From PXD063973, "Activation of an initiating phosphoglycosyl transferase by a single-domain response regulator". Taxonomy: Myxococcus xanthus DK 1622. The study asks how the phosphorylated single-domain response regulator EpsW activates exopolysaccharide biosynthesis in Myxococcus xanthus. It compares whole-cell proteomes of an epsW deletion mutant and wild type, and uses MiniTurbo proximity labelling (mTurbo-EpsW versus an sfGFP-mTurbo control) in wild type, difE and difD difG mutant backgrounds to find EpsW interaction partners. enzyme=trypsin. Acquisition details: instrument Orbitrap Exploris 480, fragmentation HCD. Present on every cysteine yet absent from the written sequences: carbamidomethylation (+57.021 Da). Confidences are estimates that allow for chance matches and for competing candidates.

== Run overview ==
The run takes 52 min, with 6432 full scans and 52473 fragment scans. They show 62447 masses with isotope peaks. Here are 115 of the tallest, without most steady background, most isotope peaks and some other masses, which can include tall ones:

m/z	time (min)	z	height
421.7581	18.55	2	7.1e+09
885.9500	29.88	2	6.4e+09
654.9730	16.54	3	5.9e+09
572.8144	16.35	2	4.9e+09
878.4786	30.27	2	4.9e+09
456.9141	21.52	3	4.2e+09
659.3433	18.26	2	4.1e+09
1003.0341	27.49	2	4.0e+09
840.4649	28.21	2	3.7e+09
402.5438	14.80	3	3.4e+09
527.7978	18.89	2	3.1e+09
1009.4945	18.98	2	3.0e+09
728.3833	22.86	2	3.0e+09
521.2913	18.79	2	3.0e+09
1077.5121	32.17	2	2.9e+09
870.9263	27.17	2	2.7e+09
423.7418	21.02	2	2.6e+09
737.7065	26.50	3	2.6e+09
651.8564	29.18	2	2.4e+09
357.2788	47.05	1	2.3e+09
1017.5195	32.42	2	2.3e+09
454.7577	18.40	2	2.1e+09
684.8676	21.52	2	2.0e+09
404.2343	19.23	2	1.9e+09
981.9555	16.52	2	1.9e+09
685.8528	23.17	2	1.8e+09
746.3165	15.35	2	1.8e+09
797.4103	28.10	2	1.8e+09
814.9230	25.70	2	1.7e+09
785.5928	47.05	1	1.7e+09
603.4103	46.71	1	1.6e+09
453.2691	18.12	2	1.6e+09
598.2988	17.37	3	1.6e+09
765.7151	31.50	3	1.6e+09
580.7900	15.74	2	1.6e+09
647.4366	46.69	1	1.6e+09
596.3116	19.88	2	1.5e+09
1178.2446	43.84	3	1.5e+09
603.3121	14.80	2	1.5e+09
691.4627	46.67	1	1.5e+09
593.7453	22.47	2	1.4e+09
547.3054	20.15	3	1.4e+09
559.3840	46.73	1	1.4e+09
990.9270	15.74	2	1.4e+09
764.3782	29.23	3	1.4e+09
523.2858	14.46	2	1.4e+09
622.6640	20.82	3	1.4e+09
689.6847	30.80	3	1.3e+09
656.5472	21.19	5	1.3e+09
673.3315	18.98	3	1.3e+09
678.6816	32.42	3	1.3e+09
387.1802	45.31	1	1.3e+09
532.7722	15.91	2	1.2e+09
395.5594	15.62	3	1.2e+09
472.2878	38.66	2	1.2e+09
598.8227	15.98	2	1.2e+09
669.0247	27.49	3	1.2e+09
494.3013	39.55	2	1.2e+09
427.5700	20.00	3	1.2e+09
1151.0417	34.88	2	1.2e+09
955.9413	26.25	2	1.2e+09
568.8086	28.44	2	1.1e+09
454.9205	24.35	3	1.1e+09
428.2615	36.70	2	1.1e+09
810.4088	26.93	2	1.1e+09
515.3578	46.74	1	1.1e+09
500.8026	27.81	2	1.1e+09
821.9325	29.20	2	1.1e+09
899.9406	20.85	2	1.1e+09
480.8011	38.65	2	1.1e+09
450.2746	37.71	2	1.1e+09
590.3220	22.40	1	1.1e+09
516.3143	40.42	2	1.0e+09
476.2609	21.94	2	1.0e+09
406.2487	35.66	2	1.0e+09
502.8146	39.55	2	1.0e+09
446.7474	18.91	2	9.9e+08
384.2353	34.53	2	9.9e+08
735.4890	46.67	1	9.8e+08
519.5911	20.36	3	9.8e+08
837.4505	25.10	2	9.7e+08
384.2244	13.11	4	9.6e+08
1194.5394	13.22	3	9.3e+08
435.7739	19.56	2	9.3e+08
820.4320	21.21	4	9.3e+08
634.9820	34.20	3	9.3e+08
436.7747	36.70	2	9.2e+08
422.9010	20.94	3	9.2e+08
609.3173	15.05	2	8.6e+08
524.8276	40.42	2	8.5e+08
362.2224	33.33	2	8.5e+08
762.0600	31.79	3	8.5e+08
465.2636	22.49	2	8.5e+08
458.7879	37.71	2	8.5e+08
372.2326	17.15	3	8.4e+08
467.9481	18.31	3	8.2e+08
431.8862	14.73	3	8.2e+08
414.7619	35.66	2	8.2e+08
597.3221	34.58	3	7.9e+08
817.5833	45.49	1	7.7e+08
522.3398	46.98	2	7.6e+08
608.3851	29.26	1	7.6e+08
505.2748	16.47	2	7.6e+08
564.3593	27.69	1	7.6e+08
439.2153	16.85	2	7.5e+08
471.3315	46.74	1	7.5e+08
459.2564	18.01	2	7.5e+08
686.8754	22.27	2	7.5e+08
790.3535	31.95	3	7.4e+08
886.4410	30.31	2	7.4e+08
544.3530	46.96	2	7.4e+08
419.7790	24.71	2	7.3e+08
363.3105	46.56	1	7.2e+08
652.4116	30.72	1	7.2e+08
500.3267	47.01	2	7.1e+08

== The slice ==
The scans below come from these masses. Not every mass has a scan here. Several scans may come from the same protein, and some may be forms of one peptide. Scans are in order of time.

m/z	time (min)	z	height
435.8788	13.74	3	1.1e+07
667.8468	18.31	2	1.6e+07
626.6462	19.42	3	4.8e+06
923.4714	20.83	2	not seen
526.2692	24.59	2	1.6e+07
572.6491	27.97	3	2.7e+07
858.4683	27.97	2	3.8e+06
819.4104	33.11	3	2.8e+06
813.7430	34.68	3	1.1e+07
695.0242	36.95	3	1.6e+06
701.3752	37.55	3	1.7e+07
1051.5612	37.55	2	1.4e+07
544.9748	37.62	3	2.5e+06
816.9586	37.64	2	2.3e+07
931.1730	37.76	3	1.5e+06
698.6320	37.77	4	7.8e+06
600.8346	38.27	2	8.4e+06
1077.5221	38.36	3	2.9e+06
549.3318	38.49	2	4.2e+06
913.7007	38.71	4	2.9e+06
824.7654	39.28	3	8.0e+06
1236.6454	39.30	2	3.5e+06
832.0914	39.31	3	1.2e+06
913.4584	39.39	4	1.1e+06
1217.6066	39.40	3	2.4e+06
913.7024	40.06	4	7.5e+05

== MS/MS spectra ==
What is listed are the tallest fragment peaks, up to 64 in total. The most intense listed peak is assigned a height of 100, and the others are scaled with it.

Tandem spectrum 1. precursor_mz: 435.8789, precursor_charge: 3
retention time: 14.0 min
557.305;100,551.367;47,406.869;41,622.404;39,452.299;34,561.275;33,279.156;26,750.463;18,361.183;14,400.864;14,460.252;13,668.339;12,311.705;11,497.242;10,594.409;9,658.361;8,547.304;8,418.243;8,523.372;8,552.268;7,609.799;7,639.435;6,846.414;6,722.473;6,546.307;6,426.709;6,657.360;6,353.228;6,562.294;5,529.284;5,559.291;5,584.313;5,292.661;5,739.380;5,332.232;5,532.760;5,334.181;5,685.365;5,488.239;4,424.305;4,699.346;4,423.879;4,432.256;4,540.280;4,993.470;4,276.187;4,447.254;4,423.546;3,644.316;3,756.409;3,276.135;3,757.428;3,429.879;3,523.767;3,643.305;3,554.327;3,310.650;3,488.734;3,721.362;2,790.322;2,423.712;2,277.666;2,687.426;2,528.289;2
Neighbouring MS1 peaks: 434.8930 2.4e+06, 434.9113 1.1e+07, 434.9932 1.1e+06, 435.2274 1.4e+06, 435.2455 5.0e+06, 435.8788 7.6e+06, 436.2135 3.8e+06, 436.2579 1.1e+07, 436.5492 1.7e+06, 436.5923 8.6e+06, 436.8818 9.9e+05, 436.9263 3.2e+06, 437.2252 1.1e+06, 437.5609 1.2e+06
Possible sequences:
1. SPGAFFDHDKGK, 99%
From: DNA-directed RNA polymerase subunit beta (rpoB, Q1D7U3)
Interpreted peaks:
292.661,y5(2+)
332.232,y3
406.869,y11(3+)
423.712,y7(2+)
429.879,precursor-18(3+)
447.254,y4
488.239,y8-18(2+)
488.734,y8-17(2+)
497.242,y8(2+)
532.760,y9(2+)
552.268,y10-18(2+)
561.275,y10(2+)
584.313,y5
609.799,y11(2+)
699.346,y6
846.414,y7
993.470,y8
Likely interfering peptide: RPVVVAQPVEGR, charge 3, m/z 436.26; its peaks: b3 353.228, y3 361.183, b4 452.299, y4 460.252, b5 551.367, y5 557.305, b6 622.404, y6 685.365, b7 750.463

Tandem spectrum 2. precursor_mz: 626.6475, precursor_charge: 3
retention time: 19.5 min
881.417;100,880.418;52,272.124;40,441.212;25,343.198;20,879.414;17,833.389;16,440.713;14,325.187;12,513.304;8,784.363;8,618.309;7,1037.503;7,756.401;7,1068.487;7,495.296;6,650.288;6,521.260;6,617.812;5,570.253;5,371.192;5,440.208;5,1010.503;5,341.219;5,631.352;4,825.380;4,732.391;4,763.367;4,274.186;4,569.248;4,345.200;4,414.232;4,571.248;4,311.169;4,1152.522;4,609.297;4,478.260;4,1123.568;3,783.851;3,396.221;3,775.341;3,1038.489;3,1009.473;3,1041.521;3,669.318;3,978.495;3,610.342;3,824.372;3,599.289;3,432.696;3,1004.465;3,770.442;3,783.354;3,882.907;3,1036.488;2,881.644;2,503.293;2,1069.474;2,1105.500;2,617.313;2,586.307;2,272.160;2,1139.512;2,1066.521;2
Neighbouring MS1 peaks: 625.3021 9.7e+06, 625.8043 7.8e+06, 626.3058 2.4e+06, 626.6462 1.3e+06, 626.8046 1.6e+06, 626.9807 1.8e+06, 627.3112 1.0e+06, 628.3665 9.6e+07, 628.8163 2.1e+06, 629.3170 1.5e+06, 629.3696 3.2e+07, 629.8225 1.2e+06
Possible sequences:
1. LVVW(diox)DKDEETGAQSIR, 40%
From: DNA-directed RNA polymerase subunit beta (rpoB, Q1D7U3), if the peptide is right
Interpreted peaks:
503.293,y4
617.313,y11(2+)
631.352,y6
732.391,y7
756.401,b6-17
775.341,y13-17(2+)
783.851,y13(2+)
824.372,y14-18(2+)
833.389,y14(2+)
882.907,y15(2+)
1105.500,y10

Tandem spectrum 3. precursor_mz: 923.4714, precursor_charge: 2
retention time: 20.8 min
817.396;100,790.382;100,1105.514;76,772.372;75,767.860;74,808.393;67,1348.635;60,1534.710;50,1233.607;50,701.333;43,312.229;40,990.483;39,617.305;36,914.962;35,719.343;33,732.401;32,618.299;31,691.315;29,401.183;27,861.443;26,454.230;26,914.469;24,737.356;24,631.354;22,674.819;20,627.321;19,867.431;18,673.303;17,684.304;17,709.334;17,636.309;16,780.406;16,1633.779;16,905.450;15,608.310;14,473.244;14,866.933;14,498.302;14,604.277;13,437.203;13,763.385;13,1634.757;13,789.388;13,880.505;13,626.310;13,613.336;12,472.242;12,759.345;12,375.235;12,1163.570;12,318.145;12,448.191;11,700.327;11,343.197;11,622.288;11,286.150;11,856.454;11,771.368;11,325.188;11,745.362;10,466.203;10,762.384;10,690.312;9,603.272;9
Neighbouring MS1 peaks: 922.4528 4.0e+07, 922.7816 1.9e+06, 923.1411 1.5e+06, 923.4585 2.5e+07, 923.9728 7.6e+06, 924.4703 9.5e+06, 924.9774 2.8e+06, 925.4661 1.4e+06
Possible sequences:
1. LVVWDKDEETGAQSIR, 99%
From: DNA-directed RNA polymerase subunit beta (rpoB, Q1D7U3)
Interpreted peaks:
312.229,b3
375.235,y3
401.183,int. VWD
498.302,b4
608.310,y11-18(2+)
613.336,b5
617.305,y11(2+)
631.354,y6
674.819,y12(2+)
732.401,y7
759.345,y13-17(2+)
767.860,y13(2+)
771.368,b14-17(2+)
808.393,y14-18(2+)
817.396,y14(2+)
856.454,b7
861.443,y8
866.933,y15(2+)
867.431,y15(2+) iso1
914.469,precursor-18(2+)
914.962,precursor-17(2+)
990.483,y9
1105.514,y10
1233.607,y11
1348.635,y12
1534.710,y13
1633.779,y14

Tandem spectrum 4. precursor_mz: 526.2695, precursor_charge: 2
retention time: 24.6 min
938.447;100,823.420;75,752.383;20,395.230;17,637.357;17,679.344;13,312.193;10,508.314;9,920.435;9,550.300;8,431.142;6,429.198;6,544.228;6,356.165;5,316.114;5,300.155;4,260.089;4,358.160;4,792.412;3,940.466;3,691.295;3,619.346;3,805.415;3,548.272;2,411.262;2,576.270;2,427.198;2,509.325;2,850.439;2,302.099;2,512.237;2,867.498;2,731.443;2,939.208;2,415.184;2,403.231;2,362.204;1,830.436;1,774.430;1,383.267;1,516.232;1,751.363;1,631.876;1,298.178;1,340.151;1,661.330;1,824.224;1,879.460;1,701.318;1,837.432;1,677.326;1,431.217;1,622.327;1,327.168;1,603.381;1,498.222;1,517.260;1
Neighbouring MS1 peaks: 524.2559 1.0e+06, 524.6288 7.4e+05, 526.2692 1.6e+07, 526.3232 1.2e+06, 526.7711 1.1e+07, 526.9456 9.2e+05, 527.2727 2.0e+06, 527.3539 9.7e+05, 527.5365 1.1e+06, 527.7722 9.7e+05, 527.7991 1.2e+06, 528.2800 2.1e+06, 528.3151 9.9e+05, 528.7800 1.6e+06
Possible sequences:
1. IDADELFTK, 99%
From: DNA-directed RNA polymerase subunit beta (rpoB, Q1D7U3)
Interpreted peaks:
300.155,b3
302.099,int. DAD
316.114,int. ADE
340.151,int. DEL-18
358.160,int. DEL
395.230,y3
415.184,b4
429.198,int. ADEL
431.142,int. DADE
508.314,y4
516.232,a5
517.260,precursor-18(2+)
544.228,b5
619.346,y5-18
637.357,y5
752.383,y6
805.415,y7-18
823.420,y7
920.435,y8-18
938.447,y8

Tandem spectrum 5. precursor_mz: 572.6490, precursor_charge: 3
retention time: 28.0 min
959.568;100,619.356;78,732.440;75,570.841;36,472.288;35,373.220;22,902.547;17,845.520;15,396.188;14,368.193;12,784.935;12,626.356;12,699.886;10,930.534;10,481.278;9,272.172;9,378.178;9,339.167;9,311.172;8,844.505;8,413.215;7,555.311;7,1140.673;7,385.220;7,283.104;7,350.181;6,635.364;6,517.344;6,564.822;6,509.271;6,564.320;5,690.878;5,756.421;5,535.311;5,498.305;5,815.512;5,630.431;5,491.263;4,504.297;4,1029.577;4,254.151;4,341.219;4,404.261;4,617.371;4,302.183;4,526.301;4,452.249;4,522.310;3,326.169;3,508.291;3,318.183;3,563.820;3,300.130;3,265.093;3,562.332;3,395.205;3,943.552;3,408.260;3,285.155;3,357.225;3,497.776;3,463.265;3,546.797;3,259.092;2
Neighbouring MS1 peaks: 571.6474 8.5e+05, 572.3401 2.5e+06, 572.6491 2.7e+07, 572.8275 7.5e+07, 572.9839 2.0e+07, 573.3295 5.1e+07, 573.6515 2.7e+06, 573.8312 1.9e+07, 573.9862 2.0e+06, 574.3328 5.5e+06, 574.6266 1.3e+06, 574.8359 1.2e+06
Possible sequences:
1. FGLEEPLDGQILTKR, 99%
From: DNA-directed RNA polymerase subunit beta (rpoB, Q1D7U3)
Interpreted peaks:
318.183,b3
404.261,y3
408.260,y7(2+)
517.344,y4
522.310,y9(2+)
562.332,y10-17(2+)
570.841,y10(2+)
626.356,y11-18(2+)
630.431,y5
635.364,y11(2+)
690.878,y12-18(2+)
699.886,y12(2+)
756.421,y13(2+)
784.935,y14(2+)
815.512,y7
930.534,y8
1140.673,y10

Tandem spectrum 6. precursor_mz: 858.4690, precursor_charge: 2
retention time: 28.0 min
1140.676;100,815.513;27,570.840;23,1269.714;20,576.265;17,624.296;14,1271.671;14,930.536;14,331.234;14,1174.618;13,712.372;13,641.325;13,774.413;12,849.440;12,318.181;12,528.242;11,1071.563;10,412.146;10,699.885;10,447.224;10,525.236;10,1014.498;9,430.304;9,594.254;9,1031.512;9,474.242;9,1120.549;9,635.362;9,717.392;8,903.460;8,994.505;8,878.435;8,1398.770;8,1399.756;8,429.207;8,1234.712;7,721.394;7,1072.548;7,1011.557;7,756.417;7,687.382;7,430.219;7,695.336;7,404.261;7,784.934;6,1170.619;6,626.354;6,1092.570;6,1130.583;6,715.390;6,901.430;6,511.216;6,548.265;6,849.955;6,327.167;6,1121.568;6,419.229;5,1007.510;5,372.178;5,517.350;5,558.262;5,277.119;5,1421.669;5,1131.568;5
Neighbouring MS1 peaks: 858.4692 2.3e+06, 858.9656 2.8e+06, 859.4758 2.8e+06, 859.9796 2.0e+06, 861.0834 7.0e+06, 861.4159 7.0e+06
Same neutral mass as scan 5, at another charge and at about the same time. Shared peaks include scan 5's y4, y7, y8, y10, y10(2+), y11(2+), y12(2+) and y14(2+).
Possible sequences:
1. FGLEEPLDGQILTKR, 99%
From: DNA-directed RNA polymerase subunit beta (rpoB, Q1D7U3)
Interpreted peaks:
318.181,b3
372.178,int. LEE
404.261,y3
419.229,a4
447.224,b4
517.350,y4
570.840,y10(2+)
576.265,b5
626.354,y11-18(2+)
635.362,y11(2+)
699.885,y12(2+)
784.934,y14(2+)
815.513,y7
849.955,precursor-17(2+)
901.430,b8
930.536,y8
1140.676,y10
1269.714,y11
1398.770,y12

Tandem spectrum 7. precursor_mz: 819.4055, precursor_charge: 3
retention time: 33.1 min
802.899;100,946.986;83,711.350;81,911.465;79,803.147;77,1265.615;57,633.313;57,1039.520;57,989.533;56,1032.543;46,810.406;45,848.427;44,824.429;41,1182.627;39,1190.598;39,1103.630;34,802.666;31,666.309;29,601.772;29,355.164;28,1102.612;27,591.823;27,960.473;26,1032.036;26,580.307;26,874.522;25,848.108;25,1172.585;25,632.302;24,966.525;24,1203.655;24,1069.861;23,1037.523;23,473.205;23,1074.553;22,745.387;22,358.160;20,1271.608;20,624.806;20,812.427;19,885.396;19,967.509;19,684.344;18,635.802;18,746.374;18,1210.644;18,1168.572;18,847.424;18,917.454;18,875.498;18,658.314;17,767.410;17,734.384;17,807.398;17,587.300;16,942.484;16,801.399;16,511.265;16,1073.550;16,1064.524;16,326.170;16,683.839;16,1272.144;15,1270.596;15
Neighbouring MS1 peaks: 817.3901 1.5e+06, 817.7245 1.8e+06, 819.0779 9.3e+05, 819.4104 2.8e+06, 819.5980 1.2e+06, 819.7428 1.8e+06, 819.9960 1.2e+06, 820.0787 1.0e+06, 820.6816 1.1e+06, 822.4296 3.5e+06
Possible sequences:
1. ETLM(ox)LDKLETPEQSIMEIYR selected as M+1, 90%
From: DNA-directed RNA polymerase subunit beta (rpoB, Q1D7U3)
Interpreted peaks:
326.170,b3-18
355.164,int. PEQ
473.205,b4-18
511.265,y8-18(2+)
580.307,y4
624.806,y10-17(2+)
633.313,y10(2+)
683.839,y11(2+)
684.344,y11(2+) iso1
711.350,y5
807.398,y6-17
824.429,y6
847.424,b7
848.427,b7 iso1
911.465,y7
917.454,y15-18(2+)
942.484,b8-18
1039.520,y8
1168.572,y9
1172.585,b10-18
1190.598,b10
1265.615,y10

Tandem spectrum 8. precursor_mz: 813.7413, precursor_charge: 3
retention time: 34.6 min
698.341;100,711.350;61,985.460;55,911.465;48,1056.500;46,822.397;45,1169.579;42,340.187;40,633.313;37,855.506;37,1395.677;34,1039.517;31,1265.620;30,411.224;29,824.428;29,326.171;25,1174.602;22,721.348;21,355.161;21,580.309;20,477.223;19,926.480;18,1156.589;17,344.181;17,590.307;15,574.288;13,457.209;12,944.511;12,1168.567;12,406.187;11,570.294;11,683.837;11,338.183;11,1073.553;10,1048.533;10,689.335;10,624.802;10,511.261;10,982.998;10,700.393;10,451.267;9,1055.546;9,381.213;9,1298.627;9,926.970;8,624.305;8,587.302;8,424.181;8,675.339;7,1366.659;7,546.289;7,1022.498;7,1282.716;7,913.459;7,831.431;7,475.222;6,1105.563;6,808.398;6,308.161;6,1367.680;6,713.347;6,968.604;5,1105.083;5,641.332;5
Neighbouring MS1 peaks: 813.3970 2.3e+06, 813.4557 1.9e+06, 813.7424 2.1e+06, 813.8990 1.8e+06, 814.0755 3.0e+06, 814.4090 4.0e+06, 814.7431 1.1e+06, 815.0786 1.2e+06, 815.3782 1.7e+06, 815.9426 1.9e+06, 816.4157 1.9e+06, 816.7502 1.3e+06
Possible sequences:
1. ETLMLDKLETPEQSIMEIYR, 99%
From: DNA-directed RNA polymerase subunit beta (rpoB, Q1D7U3)
Interpreted peaks:
326.171,b3-18
338.183,y2
344.181,b3
355.161,int. PEQ
451.267,y3
457.209,b4-18
475.222,b4
511.261,y8-18(2+)
570.294,b5-18
580.309,y4
624.305,y10-18(2+)
624.802,y10-17(2+)
633.313,y10(2+)
683.837,y11(2+)
711.350,y5
808.398,b14(2+)
824.428,y6
831.431,b7
911.465,y7
944.511,b8
982.998,y16(2+)
1022.498,y8-17
1039.517,y8
1048.533,y17(2+)
1055.546,b9-18
1073.553,b9
1156.589,b10-18
1168.567,y9
1174.602,b10
1265.620,y10
1366.659,y11

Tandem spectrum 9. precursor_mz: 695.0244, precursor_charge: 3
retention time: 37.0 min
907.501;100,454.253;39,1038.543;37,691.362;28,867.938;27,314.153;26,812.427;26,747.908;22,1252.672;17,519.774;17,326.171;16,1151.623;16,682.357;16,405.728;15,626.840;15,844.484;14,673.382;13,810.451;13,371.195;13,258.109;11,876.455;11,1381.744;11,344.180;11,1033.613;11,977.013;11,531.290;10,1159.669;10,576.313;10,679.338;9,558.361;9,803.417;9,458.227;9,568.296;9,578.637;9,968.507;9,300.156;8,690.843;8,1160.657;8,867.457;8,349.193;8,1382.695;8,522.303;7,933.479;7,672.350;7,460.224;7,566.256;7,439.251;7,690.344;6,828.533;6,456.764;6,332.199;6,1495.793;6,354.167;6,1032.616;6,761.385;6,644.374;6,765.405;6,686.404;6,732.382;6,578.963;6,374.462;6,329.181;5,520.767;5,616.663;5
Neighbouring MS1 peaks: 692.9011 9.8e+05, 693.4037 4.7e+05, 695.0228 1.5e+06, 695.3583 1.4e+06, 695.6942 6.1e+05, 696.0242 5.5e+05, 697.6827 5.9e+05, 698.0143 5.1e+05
Possible sequences:
1. MSLQEIETLMPHDLINAK, 99%
From: DNA-directed RNA polymerase subunit beta (rpoB, Q1D7U3)
Interpreted peaks:
258.109,int. QE
314.153,b3-18
326.171,int. IET-18
329.181,int. SLQ
332.199,y3
344.180,int. IET
371.195,int. LQE
405.728,y7(2+)
454.253,y8(2+)
458.227,int. SLQE
460.224,b4
519.774,y9(2+)
558.361,y5
576.313,y10(2+)
626.840,y11(2+)
673.382,y6
682.357,y12-18(2+)
691.362,y12(2+)
747.908,y13(2+)
803.417,y14-18(2+)
810.451,y7
812.427,y14(2+)
867.457,y15-18(2+)
867.938,b15-17(2+)
907.501,y8
1038.543,y9
1151.623,y10
1252.672,y11

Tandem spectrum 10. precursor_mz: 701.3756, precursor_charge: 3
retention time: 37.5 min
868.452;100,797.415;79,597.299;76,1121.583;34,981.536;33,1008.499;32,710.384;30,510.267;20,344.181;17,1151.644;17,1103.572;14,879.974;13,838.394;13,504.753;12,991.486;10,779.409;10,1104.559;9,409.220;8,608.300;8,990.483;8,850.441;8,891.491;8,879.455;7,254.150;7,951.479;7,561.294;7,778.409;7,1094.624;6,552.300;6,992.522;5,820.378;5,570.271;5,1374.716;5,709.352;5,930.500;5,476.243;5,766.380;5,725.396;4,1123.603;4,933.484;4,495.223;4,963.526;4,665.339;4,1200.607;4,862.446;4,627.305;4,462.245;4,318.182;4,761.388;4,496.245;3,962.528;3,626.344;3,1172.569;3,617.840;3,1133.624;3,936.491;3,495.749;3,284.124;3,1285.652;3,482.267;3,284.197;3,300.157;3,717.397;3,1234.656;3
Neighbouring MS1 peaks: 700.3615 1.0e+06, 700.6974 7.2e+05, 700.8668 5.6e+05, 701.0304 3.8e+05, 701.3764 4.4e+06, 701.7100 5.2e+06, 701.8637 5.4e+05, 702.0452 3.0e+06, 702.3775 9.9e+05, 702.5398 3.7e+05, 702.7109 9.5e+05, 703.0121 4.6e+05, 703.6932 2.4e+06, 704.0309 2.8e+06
Possible sequences:
1. IETPEGPNIGLIASLSTYAR, 99%
From: DNA-directed RNA polymerase subunit beta (rpoB, Q1D7U3)
Interpreted peaks:
284.124,int. PEG
284.197,int. IGL
344.181,b3
409.220,y3
482.267,y9-18(2+)
495.223,int. PEGPN
510.267,y4
597.299,y5
608.300,int. PEGPNI
710.384,y6
779.409,y7-18
797.415,y7
820.378,b8-18
838.394,b8
850.441,y8-18
868.452,y8
879.974,y17(2+)
930.500,y18(2+)
951.479,b9
963.526,y9-18
981.536,y9
990.483,b10-18
991.486,b10-18 iso1
1008.499,b10
1094.624,y10
1103.572,b11-18
1104.559,b11-17
1121.583,b11
1133.624,y11-18
1151.644,y11
1374.716,b14-18

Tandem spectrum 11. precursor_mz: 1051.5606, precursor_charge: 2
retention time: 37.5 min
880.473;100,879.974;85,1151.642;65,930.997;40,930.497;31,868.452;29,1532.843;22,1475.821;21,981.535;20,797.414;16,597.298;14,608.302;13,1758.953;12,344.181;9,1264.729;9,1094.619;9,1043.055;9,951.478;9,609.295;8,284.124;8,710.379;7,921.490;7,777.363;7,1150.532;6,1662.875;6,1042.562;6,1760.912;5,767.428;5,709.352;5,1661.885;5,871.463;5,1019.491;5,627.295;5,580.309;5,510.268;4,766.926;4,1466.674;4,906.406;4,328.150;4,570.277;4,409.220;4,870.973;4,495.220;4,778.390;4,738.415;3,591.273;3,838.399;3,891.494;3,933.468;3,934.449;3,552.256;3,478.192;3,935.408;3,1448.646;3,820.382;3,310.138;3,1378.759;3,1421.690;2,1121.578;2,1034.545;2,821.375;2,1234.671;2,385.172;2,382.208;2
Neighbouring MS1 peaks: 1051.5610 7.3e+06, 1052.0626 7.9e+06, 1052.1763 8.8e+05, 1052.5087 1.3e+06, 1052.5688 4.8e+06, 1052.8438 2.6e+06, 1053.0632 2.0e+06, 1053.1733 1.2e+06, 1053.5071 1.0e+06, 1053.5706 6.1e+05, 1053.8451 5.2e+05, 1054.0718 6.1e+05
Same neutral mass as scan 10, in a different charge state and at about the same time. Recurring here: that scan's y6, y7, y8, y9, y10, y11, y17(2+) and y18(2+).
Possible sequences:
1. IETPEGPNIGLIASLSTYAR, 99%
From: DNA-directed RNA polymerase subunit beta (rpoB, Q1D7U3)
Interpreted peaks:
284.124,int. PEG
310.138,int. ETP-18
328.150,int. ETP
344.181,b3
382.208,int. GPNI
385.172,int. TPEG
409.220,y3
495.220,int. PEGPN
510.268,y4
570.277,b5
597.298,y5
608.302,int. PEGPNI
627.295,b6
710.379,y6
738.415,y14(2+)
766.926,y15(2+)
767.428,y15(2+) iso1
797.414,y7
820.382,b8-18
821.375,b8-17
838.399,b8
868.452,y8
870.973,y17-18(2+)
871.463,y17-17(2+)
879.974,y17(2+)
880.473,y17(2+) iso1
921.490,y18-18(2+)
930.497,y18(2+)
930.997,y18(2+) iso1
933.468,b9-18
934.449,b9-17
951.478,b9
981.535,y9
1042.562,precursor-18(2+)
1043.055,precursor-17(2+)
1094.619,y10
1121.578,b11
1151.642,y11
1234.671,b12
1264.729,y12
1378.759,y13
1475.821,y14
1532.843,y15
1661.885,y16
1662.875,y16 iso1

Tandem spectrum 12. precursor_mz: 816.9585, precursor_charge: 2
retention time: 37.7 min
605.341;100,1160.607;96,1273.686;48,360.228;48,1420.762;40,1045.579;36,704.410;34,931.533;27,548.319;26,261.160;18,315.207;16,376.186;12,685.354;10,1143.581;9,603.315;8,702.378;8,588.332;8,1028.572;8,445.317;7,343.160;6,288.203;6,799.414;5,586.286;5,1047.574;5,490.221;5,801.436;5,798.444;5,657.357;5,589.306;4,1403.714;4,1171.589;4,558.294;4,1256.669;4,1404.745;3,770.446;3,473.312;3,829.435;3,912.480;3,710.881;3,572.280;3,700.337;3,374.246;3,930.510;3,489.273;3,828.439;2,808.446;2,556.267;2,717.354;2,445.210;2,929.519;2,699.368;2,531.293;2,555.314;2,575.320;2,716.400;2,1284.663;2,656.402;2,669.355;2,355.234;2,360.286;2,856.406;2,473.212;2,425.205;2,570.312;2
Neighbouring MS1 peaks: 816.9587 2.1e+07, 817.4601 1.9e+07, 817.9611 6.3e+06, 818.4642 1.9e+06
Possible sequences:
1. VLFIDNLNVGPYLR, 99%
From: DNA-directed RNA polymerase subunit beta (rpoB, Q1D7U3)
Interpreted peaks:
261.160,int. LF
288.203,y2
343.160,int. IDN
360.228,b3
374.246,int. LFI
376.186,int. FID
445.317,a4
473.312,b4
489.273,int. LFID
531.293,y4-17
548.319,y4
588.332,b5
605.341,y5
685.354,b6-17
702.378,b6
704.410,y6
710.881,y12(2+)
798.444,b7-17
808.446,precursor-17(2+)
912.480,b8-17
929.519,b8
931.533,y8
1028.572,b9
1045.579,y9
1143.581,y10-17
1160.607,y10
1256.669,y11-17
1273.686,y11
1420.762,y12

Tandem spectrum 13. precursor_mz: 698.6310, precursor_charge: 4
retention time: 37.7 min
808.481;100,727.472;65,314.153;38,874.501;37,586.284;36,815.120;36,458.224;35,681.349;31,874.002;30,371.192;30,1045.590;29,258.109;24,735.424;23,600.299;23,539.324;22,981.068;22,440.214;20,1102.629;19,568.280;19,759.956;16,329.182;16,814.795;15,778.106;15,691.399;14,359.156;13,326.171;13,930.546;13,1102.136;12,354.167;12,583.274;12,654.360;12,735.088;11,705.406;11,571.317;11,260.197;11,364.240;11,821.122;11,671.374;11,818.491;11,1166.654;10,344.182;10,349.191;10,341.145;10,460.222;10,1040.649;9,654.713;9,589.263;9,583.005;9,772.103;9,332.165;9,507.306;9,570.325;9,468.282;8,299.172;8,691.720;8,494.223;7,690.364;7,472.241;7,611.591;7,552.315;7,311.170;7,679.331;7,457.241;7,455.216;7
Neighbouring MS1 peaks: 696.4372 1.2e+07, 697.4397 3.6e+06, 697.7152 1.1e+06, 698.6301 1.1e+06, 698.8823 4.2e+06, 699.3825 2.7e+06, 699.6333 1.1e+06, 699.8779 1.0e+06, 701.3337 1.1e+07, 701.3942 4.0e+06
Relative to scan 9, this peptide measures about 708.44 Da heavier. The peaks in common include that scan's b4. Moved by the same mass, divided by the ion's charge: scan 9's y3 to 1040.649 (y10 here), y7(2+) to 759.956 (y14(2+) here), y8(2+) to 808.481 (y15(2+) here), y9(2+) to 874.002 (y16(2+) here), y10(2+) to 930.546 (y17(2+) here).
Possible sequences:
1. MSLQEIETLMPHDLINAKPVTAVIK, 99%
From: DNA-directed RNA polymerase subunit beta (rpoB, Q1D7U3)
Interpreted peaks:
258.109,int. QE
260.197,y2
299.172,int. INA
311.170,int. SLQ-18
314.153,b3-18
326.171,int. IET-18
329.182,int. SLQ
332.165,b3
344.182,int. IET
364.240,y7(2+)
371.192,int. LQE
458.224,int. SLQE
460.222,b4
468.282,int. PVTAV
539.324,y15(3+)
583.005,y16(3+)
589.263,b5
727.472,y7
735.088,y20(3+)
735.424,y20(3+) iso1
759.956,y14(2+)
778.106,y21(3+)
808.481,y15(2+)
874.002,y16(2+)
874.501,y16(2+) iso1
930.546,y17(2+)
981.068,y18(2+)
1040.649,y10
1045.590,y19(2+)
1102.136,y20(2+)
1102.629,y20(2+) iso1
1166.654,y21(2+)

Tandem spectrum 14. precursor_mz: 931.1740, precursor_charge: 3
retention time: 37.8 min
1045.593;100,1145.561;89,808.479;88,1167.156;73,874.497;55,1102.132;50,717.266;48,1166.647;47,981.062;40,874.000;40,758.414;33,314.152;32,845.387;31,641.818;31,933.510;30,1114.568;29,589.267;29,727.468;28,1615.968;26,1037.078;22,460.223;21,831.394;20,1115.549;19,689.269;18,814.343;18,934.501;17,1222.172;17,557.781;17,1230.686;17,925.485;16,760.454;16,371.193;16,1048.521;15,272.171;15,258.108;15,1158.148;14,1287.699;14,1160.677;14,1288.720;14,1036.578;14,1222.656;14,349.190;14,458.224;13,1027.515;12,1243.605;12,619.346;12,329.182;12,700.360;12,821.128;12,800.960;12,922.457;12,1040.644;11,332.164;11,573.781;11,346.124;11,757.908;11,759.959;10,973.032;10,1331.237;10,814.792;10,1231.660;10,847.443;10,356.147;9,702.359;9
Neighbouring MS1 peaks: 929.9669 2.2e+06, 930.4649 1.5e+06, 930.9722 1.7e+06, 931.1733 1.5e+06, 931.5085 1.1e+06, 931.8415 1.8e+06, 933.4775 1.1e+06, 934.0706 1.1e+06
Same neutral mass as scan 13, at another charge and at about the same time. The peaks in common include that scan's y10, y14(2+), y15(2+), y16(2+), y18(2+), y19(2+), y20(2+) and y21(2+).
Possible sequences:
1. MSLQEIETLMPHDLINAKPVTAVIK, 90%
From: DNA-directed RNA polymerase subunit beta (rpoB, Q1D7U3)
Interpreted peaks:
258.108,int. QE
314.152,b3-18
329.182,int. SLQ
332.164,b3
371.193,int. LQE
458.224,int. SLQE
460.223,b4
589.267,b5
702.359,b6
727.468,y7
759.959,y14(2+)
808.479,y15(2+)
831.394,b7
874.000,y16(2+)
874.497,y16(2+) iso1
925.485,precursor-17(3+)
981.062,y18(2+)
1027.515,b9-18
1036.578,y19-18(2+)
1037.078,y19-17(2+)
1040.644,y10
1045.593,y19(2+)
1102.132,y20(2+)
1158.148,y21-17(2+)
1166.647,y21(2+)
1167.156,y21(2+) iso1
1222.172,y22-17(2+)
1230.686,y22(2+)
1615.968,y15

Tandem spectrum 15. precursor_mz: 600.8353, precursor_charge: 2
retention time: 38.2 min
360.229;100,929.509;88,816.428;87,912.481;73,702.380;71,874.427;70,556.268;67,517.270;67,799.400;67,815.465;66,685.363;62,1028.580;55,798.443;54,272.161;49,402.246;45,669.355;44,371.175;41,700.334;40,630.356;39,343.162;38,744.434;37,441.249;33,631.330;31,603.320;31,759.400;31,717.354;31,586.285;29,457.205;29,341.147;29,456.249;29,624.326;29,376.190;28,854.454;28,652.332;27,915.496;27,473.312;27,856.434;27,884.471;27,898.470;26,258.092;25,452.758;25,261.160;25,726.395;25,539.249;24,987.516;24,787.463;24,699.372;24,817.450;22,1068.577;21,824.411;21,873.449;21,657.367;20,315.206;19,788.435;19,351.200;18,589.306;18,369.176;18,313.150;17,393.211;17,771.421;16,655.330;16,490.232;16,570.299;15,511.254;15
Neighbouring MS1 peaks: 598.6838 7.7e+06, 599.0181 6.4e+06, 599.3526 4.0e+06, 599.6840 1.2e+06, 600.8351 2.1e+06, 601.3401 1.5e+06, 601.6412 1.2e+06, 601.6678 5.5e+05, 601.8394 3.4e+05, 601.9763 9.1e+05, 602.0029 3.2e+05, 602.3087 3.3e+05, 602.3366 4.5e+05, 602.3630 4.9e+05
Against scan 12, the neutral mass is about 432.25 Da lighter. Shared peaks include that scan's b3, b4, b6, b8 and b9. Moved by the same mass: scan 12's y6 to 272.161 (y3 here).
Possible sequences:
1. VLFIDNLNVGP, 99%
From: DNA-directed RNA polymerase subunit beta (rpoB, Q1D7U3)
Interpreted peaks:
272.161,y3
343.162,int. IDN
360.229,b3
369.176,y4-17
376.190,int. FID
441.249,int. NLNV
456.249,int. IDNL
457.205,int. DNLN
473.312,b4
490.232,int. FIDN
685.363,b6-17
702.380,b6
798.443,b7-17
815.465,b7
824.411,y8-17
912.481,b8-17
929.509,b8
1028.580,b9
1068.577,b10-17

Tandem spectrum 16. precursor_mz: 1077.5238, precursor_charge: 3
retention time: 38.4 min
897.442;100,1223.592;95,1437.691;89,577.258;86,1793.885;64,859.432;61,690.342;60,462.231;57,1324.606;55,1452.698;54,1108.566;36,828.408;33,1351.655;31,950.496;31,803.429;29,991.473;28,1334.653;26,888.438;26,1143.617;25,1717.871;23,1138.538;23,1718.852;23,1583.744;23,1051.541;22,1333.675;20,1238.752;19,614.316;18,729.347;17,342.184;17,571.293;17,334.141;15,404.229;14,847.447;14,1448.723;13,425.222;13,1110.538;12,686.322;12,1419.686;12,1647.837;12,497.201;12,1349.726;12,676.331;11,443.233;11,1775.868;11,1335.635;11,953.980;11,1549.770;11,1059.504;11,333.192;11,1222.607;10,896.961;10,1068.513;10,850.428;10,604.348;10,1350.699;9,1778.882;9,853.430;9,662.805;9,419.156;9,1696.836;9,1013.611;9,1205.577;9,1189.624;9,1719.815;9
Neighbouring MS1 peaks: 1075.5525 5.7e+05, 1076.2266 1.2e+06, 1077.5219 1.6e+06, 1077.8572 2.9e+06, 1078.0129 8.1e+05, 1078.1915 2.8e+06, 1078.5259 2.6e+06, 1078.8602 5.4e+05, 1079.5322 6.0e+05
Possible sequences:
1. DVKEQEVYFGEIPLMTQNGTFIIN(deam)GTER selected as M+1, 85%
From: DNA-directed RNA polymerase subunit beta (rpoB, Q1D7U3)
Interpreted peaks:
334.141,int. FGE
342.184,int. PLM
443.233,int. PLMT
462.231,y4
497.201,int. YFGE
571.293,int. PLMTQ
577.258,y5
662.805,b11(2+)
690.342,y6
729.347,b6
803.429,y7
828.408,b7
888.438,y16-17(2+)
950.496,y8
991.473,b8
1051.541,y9
1108.566,y10
1138.538,b9
1205.577,y11-17
1222.607,y11
1324.606,b11
1419.686,b12-18
1437.691,b12
1647.837,b14
1775.868,y16-17
1778.882,b15

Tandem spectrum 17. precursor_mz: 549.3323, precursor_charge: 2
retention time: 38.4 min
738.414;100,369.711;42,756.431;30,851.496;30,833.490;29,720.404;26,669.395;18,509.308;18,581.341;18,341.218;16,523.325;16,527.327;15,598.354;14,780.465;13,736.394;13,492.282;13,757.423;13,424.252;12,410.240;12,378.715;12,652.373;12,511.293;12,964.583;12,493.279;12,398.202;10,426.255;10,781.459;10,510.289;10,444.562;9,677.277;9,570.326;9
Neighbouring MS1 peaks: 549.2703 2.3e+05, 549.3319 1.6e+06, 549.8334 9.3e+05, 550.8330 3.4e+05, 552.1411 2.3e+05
Possible sequences:
1. QLVSVAASLIP, 99%
From: DNA-directed RNA polymerase subunit beta (rpoB, Q1D7U3)
Interpreted peaks:
341.218,b3
410.240,b4-18
509.308,b5-18
510.289,b5-17
527.327,b5
598.354,b6
652.373,b7-17
669.395,b7
738.414,b8-18
756.431,b8
851.496,b9-18
964.583,b10-18

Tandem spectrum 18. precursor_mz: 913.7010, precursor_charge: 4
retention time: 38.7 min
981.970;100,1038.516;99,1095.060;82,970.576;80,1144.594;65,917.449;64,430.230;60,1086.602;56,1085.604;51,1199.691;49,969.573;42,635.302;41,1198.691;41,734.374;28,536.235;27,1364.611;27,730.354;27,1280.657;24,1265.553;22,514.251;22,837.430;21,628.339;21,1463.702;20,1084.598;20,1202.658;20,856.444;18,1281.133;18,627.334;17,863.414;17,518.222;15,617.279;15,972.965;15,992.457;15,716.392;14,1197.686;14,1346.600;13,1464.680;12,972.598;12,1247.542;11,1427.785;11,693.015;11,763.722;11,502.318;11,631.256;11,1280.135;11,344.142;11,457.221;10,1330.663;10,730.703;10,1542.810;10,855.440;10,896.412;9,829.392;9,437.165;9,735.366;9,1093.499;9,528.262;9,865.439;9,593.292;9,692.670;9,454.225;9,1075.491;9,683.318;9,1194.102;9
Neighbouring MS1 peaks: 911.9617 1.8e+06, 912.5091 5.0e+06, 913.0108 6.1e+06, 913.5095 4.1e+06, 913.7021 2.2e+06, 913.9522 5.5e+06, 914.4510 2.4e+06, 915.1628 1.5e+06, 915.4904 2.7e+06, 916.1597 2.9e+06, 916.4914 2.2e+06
Possible sequences:
1. VSAYDVVEETN(deam)GVVLLECNEEVTQEKVDELLK, 85%
From: DNA-directed RNA polymerase subunit beta (rpoB, Q1D7U3)
Interpreted peaks:
344.142,int. VDE
437.165,int. SAYD
502.318,y4
518.222,b5-18
536.235,b5
635.302,b6
692.670,y17(3+)
734.374,b7
837.430,y14(2+)
863.414,b8
917.449,y15(2+)
972.965,y16-18(2+)
981.970,y16(2+)
992.457,b9
1038.516,y17(2+)
1075.491,b10-18
1084.598,y9-17
1093.499,b10
1095.060,y18(2+)
1144.594,y19(2+)
1194.102,y20(2+)
1202.658,y10
1247.542,b12-18
1265.553,b12
1280.135,y22(2+)
1330.663,y23(2+)
1346.600,b13-18
1364.611,b13
1463.702,b14
1542.810,y13-17

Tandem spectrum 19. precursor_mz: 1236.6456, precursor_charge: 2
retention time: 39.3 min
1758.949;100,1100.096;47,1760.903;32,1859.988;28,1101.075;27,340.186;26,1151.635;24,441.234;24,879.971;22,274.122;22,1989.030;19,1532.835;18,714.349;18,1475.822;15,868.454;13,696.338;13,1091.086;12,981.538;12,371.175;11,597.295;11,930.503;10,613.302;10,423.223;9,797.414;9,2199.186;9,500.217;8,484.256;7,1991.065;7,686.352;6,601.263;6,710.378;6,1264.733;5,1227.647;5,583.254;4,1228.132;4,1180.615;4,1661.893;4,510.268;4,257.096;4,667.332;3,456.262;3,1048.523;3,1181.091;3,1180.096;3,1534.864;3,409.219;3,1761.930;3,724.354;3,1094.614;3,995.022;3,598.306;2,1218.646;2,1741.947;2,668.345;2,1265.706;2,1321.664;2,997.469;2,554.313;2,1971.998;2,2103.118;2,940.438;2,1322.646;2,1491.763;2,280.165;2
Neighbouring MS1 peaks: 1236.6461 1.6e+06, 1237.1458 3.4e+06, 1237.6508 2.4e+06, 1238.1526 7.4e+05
Against scan 11, the neutral mass is about 370.17 Da heavier. Shared peaks include that scan's y10, y11, y12, y14, y15, y16, y17(2+) and y18(2+). Moved by the same mass: scan 11's b3 to 714.349 (b6 here), b5 to 940.438 (b8 here), b6 to 997.469 (b9 here), b9 to 1321.664 (b12 here), b11 to 1491.763 (b14 here).
Possible sequences:
1. ICPIETPEGPNIGLIASLSTYAR, 99%
From: DNA-directed RNA polymerase subunit beta (rpoB, Q1D7U3)
Interpreted peaks:
274.122,b2
340.186,int. PIE
371.175,b3
409.219,y3
441.234,int. PIET
456.262,a4
484.256,b4
500.217,int. CPIE
510.268,y4
597.295,y5
613.302,b5
667.332,int. PIETPE
686.352,a6
696.338,b6-18
710.378,y6
714.349,b6
797.414,y7
868.454,y8
879.971,y17(2+)
930.503,y18(2+)
940.438,b8
981.538,y9
995.022,y19(2+)
997.469,b9
1091.086,y21-18(2+)
1094.614,y10
1100.096,y21(2+)
1151.635,y11
1180.096,y22(2+)
1227.647,precursor-18(2+)
1228.132,precursor-17(2+)
1264.733,y12
1321.664,b12
1475.822,y14
1491.763,b14
1532.835,y15
1661.893,y16
1758.949,y17
1859.988,y18
1971.998,y19-17
1989.030,y19
2199.186,y21

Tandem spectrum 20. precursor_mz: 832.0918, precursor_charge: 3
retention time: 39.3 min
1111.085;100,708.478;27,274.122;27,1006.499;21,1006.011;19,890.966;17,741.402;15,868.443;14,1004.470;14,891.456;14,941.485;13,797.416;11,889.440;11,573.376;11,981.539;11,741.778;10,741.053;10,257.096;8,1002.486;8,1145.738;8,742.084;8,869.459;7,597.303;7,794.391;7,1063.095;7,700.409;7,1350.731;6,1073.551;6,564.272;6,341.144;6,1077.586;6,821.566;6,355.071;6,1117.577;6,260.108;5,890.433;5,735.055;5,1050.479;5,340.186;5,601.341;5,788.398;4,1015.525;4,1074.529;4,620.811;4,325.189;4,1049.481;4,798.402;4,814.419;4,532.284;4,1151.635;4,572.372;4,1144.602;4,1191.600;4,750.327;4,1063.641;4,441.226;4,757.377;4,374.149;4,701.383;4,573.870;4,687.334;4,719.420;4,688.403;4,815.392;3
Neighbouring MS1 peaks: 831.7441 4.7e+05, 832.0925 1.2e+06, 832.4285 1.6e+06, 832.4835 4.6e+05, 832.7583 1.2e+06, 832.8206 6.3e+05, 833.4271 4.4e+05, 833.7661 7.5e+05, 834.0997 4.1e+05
Possible sequences:
1. ICPIETPEGPNIGLIASLSTYAR and a sodium ion in place of a proton (+21.982 Da), position not fixed by the fragments, 40%
From: DNA-directed RNA polymerase subunit beta (rpoB, Q1D7U3), if the peptide is right
Interpreted peaks:
274.122,b2
325.189,int. PNI
340.186,int. PIE
597.303,y5
741.053,y21(3+)
797.416,y7
868.443,y8
890.966,y17(2+)
941.485,y18(2+)
981.539,y9
1006.011,y19(2+)
1077.586,y10-17
1111.085,y21(2+)
1151.635,y11

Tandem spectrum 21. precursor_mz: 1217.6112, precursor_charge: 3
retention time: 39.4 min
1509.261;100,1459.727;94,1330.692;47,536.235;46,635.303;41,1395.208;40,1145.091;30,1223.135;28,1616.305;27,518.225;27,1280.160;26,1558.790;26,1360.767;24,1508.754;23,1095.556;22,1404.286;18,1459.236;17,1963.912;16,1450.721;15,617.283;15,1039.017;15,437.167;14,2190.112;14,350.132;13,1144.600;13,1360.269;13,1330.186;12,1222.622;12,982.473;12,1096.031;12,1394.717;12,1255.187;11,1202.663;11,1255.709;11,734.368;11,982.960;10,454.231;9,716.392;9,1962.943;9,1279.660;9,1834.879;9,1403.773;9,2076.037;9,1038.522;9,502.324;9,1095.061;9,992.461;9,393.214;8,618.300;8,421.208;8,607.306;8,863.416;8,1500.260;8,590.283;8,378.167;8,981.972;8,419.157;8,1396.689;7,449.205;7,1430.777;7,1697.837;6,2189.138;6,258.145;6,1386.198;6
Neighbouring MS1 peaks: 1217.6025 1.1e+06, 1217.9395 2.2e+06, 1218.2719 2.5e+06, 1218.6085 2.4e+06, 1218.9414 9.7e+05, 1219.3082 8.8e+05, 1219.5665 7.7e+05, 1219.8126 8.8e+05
Relative to scan 18, this peptide measures about 0.96 Da lighter. The peaks in common include scan 18's b8, b9, y4, y10, y16(2+), y17(2+), y18(2+) and y19(2+). Moved by the same mass, divided by the ion's charge: scan 18's y22(2+) to 1279.660, y23(2+) to 1330.186.
Possible sequences:
1. VSAYDVVEETNGVVLLECNEEVTQEKVDELLK, 90%
From: DNA-directed RNA polymerase subunit beta (rpoB, Q1D7U3)
Interpreted peaks:
258.145,b3
378.167,int. YDV
393.214,a4
421.208,b4
437.167,int. SAYD
449.205,int. AYDV
502.324,y4
518.225,b5-18
536.235,b5
607.306,a6
617.283,b6-18
635.303,b6
734.368,b7
863.416,b8
981.972,y16(2+)
982.473,y16(2+) iso1
992.461,b9
1038.522,y17(2+)
1039.017,y17(2+) iso1
1095.061,y18(2+)
1144.600,y19(2+)
1202.663,y10
1222.622,y21(2+)
1223.135,y21(2+) iso1
1279.660,y22(2+)
1280.160,y22(2+) iso1
1330.186,y23(2+)
1386.198,y24-17(2+)
1394.717,y24(2+)
1430.777,y12
1450.721,y25-17(2+)
1459.236,y25(2+)
1500.260,y26-17(2+)
1508.754,y26(2+)
1558.790,b15-17
1962.943,y16
2076.037,y17
2189.138,y18

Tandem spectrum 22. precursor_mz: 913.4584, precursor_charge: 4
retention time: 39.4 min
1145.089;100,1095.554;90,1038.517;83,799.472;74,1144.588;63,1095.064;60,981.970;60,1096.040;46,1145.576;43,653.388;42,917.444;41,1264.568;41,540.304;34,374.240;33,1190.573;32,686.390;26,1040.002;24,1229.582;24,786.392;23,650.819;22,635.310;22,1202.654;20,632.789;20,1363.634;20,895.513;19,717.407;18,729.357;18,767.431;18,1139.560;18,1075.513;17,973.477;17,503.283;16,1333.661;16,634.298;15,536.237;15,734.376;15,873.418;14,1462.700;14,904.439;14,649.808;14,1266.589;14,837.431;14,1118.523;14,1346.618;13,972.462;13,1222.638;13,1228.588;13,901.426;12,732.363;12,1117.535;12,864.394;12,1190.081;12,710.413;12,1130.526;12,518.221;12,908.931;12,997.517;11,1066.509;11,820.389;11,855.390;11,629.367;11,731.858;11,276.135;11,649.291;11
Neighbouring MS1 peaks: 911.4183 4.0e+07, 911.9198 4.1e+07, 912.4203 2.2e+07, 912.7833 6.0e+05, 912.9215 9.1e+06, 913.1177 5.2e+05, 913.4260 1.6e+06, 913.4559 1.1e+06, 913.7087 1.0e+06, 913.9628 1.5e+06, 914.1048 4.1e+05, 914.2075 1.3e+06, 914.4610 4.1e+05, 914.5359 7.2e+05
The same neutral mass as scan 21, at another charge and at about the same time. Shared peaks include scan 21's b6, b7, y10, y16(2+), y17(2+), y18(2+), y19(2+) and y21(2+).
Possible sequences:
1. VSAYDVVEETNGVVLLECNEEVTQEKVDELLK, 90%
From: DNA-directed RNA polymerase subunit beta (rpoB, Q1D7U3)
Interpreted peaks:
518.221,b5-18
536.237,b5
635.310,b6
734.376,b7
837.431,y14(2+)
908.931,y15-17(2+)
917.444,y15(2+)
981.970,y16(2+)
1038.517,y17(2+)
1075.513,b10-18
1095.064,y18(2+)
1144.588,y19(2+)
1145.089,y19(2+) iso1
1202.654,y10
1222.638,y21(2+)
1264.568,b12
1346.618,b13-17
1363.634,b13
1462.700,b14

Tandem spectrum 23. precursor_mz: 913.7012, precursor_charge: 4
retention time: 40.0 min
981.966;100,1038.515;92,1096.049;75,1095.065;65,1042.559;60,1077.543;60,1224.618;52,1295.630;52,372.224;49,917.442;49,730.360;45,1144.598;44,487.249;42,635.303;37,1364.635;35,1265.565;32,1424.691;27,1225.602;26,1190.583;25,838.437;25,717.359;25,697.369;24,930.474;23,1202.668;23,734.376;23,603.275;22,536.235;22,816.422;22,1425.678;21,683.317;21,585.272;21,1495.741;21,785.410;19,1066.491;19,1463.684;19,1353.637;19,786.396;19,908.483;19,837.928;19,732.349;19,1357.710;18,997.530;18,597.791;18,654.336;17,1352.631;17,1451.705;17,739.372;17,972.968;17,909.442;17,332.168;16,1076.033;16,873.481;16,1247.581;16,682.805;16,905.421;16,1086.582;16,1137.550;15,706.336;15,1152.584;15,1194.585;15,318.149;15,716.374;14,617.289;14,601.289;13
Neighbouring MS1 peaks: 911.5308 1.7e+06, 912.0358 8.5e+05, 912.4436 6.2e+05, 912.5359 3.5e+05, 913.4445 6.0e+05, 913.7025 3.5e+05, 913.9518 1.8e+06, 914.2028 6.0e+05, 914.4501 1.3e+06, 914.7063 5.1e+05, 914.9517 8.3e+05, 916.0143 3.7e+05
Same precursor as scan 18. The peaks in common include scan 18's b13, b14, y10, y15(2+), y16(2+), y17(2+), y18(2+) and y19(2+).
Possible sequences:
1. VSAYDVVEETN(deam)GVVLLECNEEVTQEKVDELLK, 80%
From: DNA-directed RNA polymerase subunit beta (rpoB, Q1D7U3), if the peptide is right
Interpreted peaks:
487.249,int. TQEK
536.235,b5
617.289,b6-18
635.303,b6
716.374,b7-18
730.360,y18(3+)
734.376,b7
909.442,precursor-17(4+)
917.442,y15(2+)
930.474,y24(3+)
972.968,y16-18(2+)
981.966,y16(2+)
1038.515,y17(2+)
1095.065,y18(2+)
1144.598,y19(2+)
1202.668,y10
1265.565,b12
1364.635,b13
1463.684,b14

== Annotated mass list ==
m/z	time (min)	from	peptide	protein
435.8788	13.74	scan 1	SPGAFFDHDKGK	rpoB
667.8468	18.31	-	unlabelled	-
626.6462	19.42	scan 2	LVVW(diox)DKDEETGAQSIR (only a guess)	rpoB, if the peptide is right
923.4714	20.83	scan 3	LVVWDKDEETGAQSIR	rpoB
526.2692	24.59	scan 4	IDADELFTK	rpoB
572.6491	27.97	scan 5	FGLEEPLDGQILTKR	rpoB
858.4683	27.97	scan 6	FGLEEPLDGQILTKR	rpoB
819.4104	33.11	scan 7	ETLM(ox)LDKLETPEQSIMEIYR selected as M+1	rpoB
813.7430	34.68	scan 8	ETLMLDKLETPEQSIMEIYR	rpoB
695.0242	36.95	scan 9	MSLQEIETLMPHDLINAK	rpoB
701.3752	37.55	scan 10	IETPEGPNIGLIASLSTYAR	rpoB
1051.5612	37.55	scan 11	IETPEGPNIGLIASLSTYAR	rpoB
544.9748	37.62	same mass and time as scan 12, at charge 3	VLFIDNLNVGPYLR	rpoB
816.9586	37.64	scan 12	VLFIDNLNVGPYLR	rpoB
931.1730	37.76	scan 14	MSLQEIETLMPHDLINAKPVTAVIK	rpoB
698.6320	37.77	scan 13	MSLQEIETLMPHDLINAKPVTAVIK	rpoB
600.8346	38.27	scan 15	VLFIDNLNVGP	rpoB
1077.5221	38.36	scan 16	DVKEQEVYFGEIPLMTQNGTFIIN(deam)GTER selected as M+1	rpoB
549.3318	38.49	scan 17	QLVSVAASLIP	rpoB
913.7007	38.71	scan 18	VSAYDVVEETN(deam)GVVLLECNEEVTQEKVDELLK	rpoB
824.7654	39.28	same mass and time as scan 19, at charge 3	ICPIETPEGPNIGLIASLSTYAR	rpoB
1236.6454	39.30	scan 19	ICPIETPEGPNIGLIASLSTYAR	rpoB
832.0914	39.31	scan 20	ICPIETPEGPNIGLIASLSTYAR and a sodium ion in place of a proton (+21.982 Da), position not fixed by the fragments (only a guess)	rpoB, if the peptide is right
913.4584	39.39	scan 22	VSAYDVVEETNGVVLLECNEEVTQEKVDELLK	rpoB
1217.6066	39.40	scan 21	VSAYDVVEETNGVVLLECNEEVTQEKVDELLK	rpoB
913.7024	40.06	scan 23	VSAYDVVEETN(deam)GVVLLECNEEVTQEKVDELLK (uncertain)	rpoB, if the peptide is right

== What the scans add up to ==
- Scans 1, 3, 4, 5, 6, 7, 8, 9, 10, 11, 12, 13, 14, 15, 16, 17, 18, 19, 21 and 22: 14 peptides of DNA-directed RNA polymerase subunit beta (rpoB, Q1D7U3). These scans cover residues 106-149, 158-169, 309-349, 357-390, 431-445, 501-525, 580-602 and 681-691 of its 1408 residues. Scans 2, 20 and 23 may belong here too.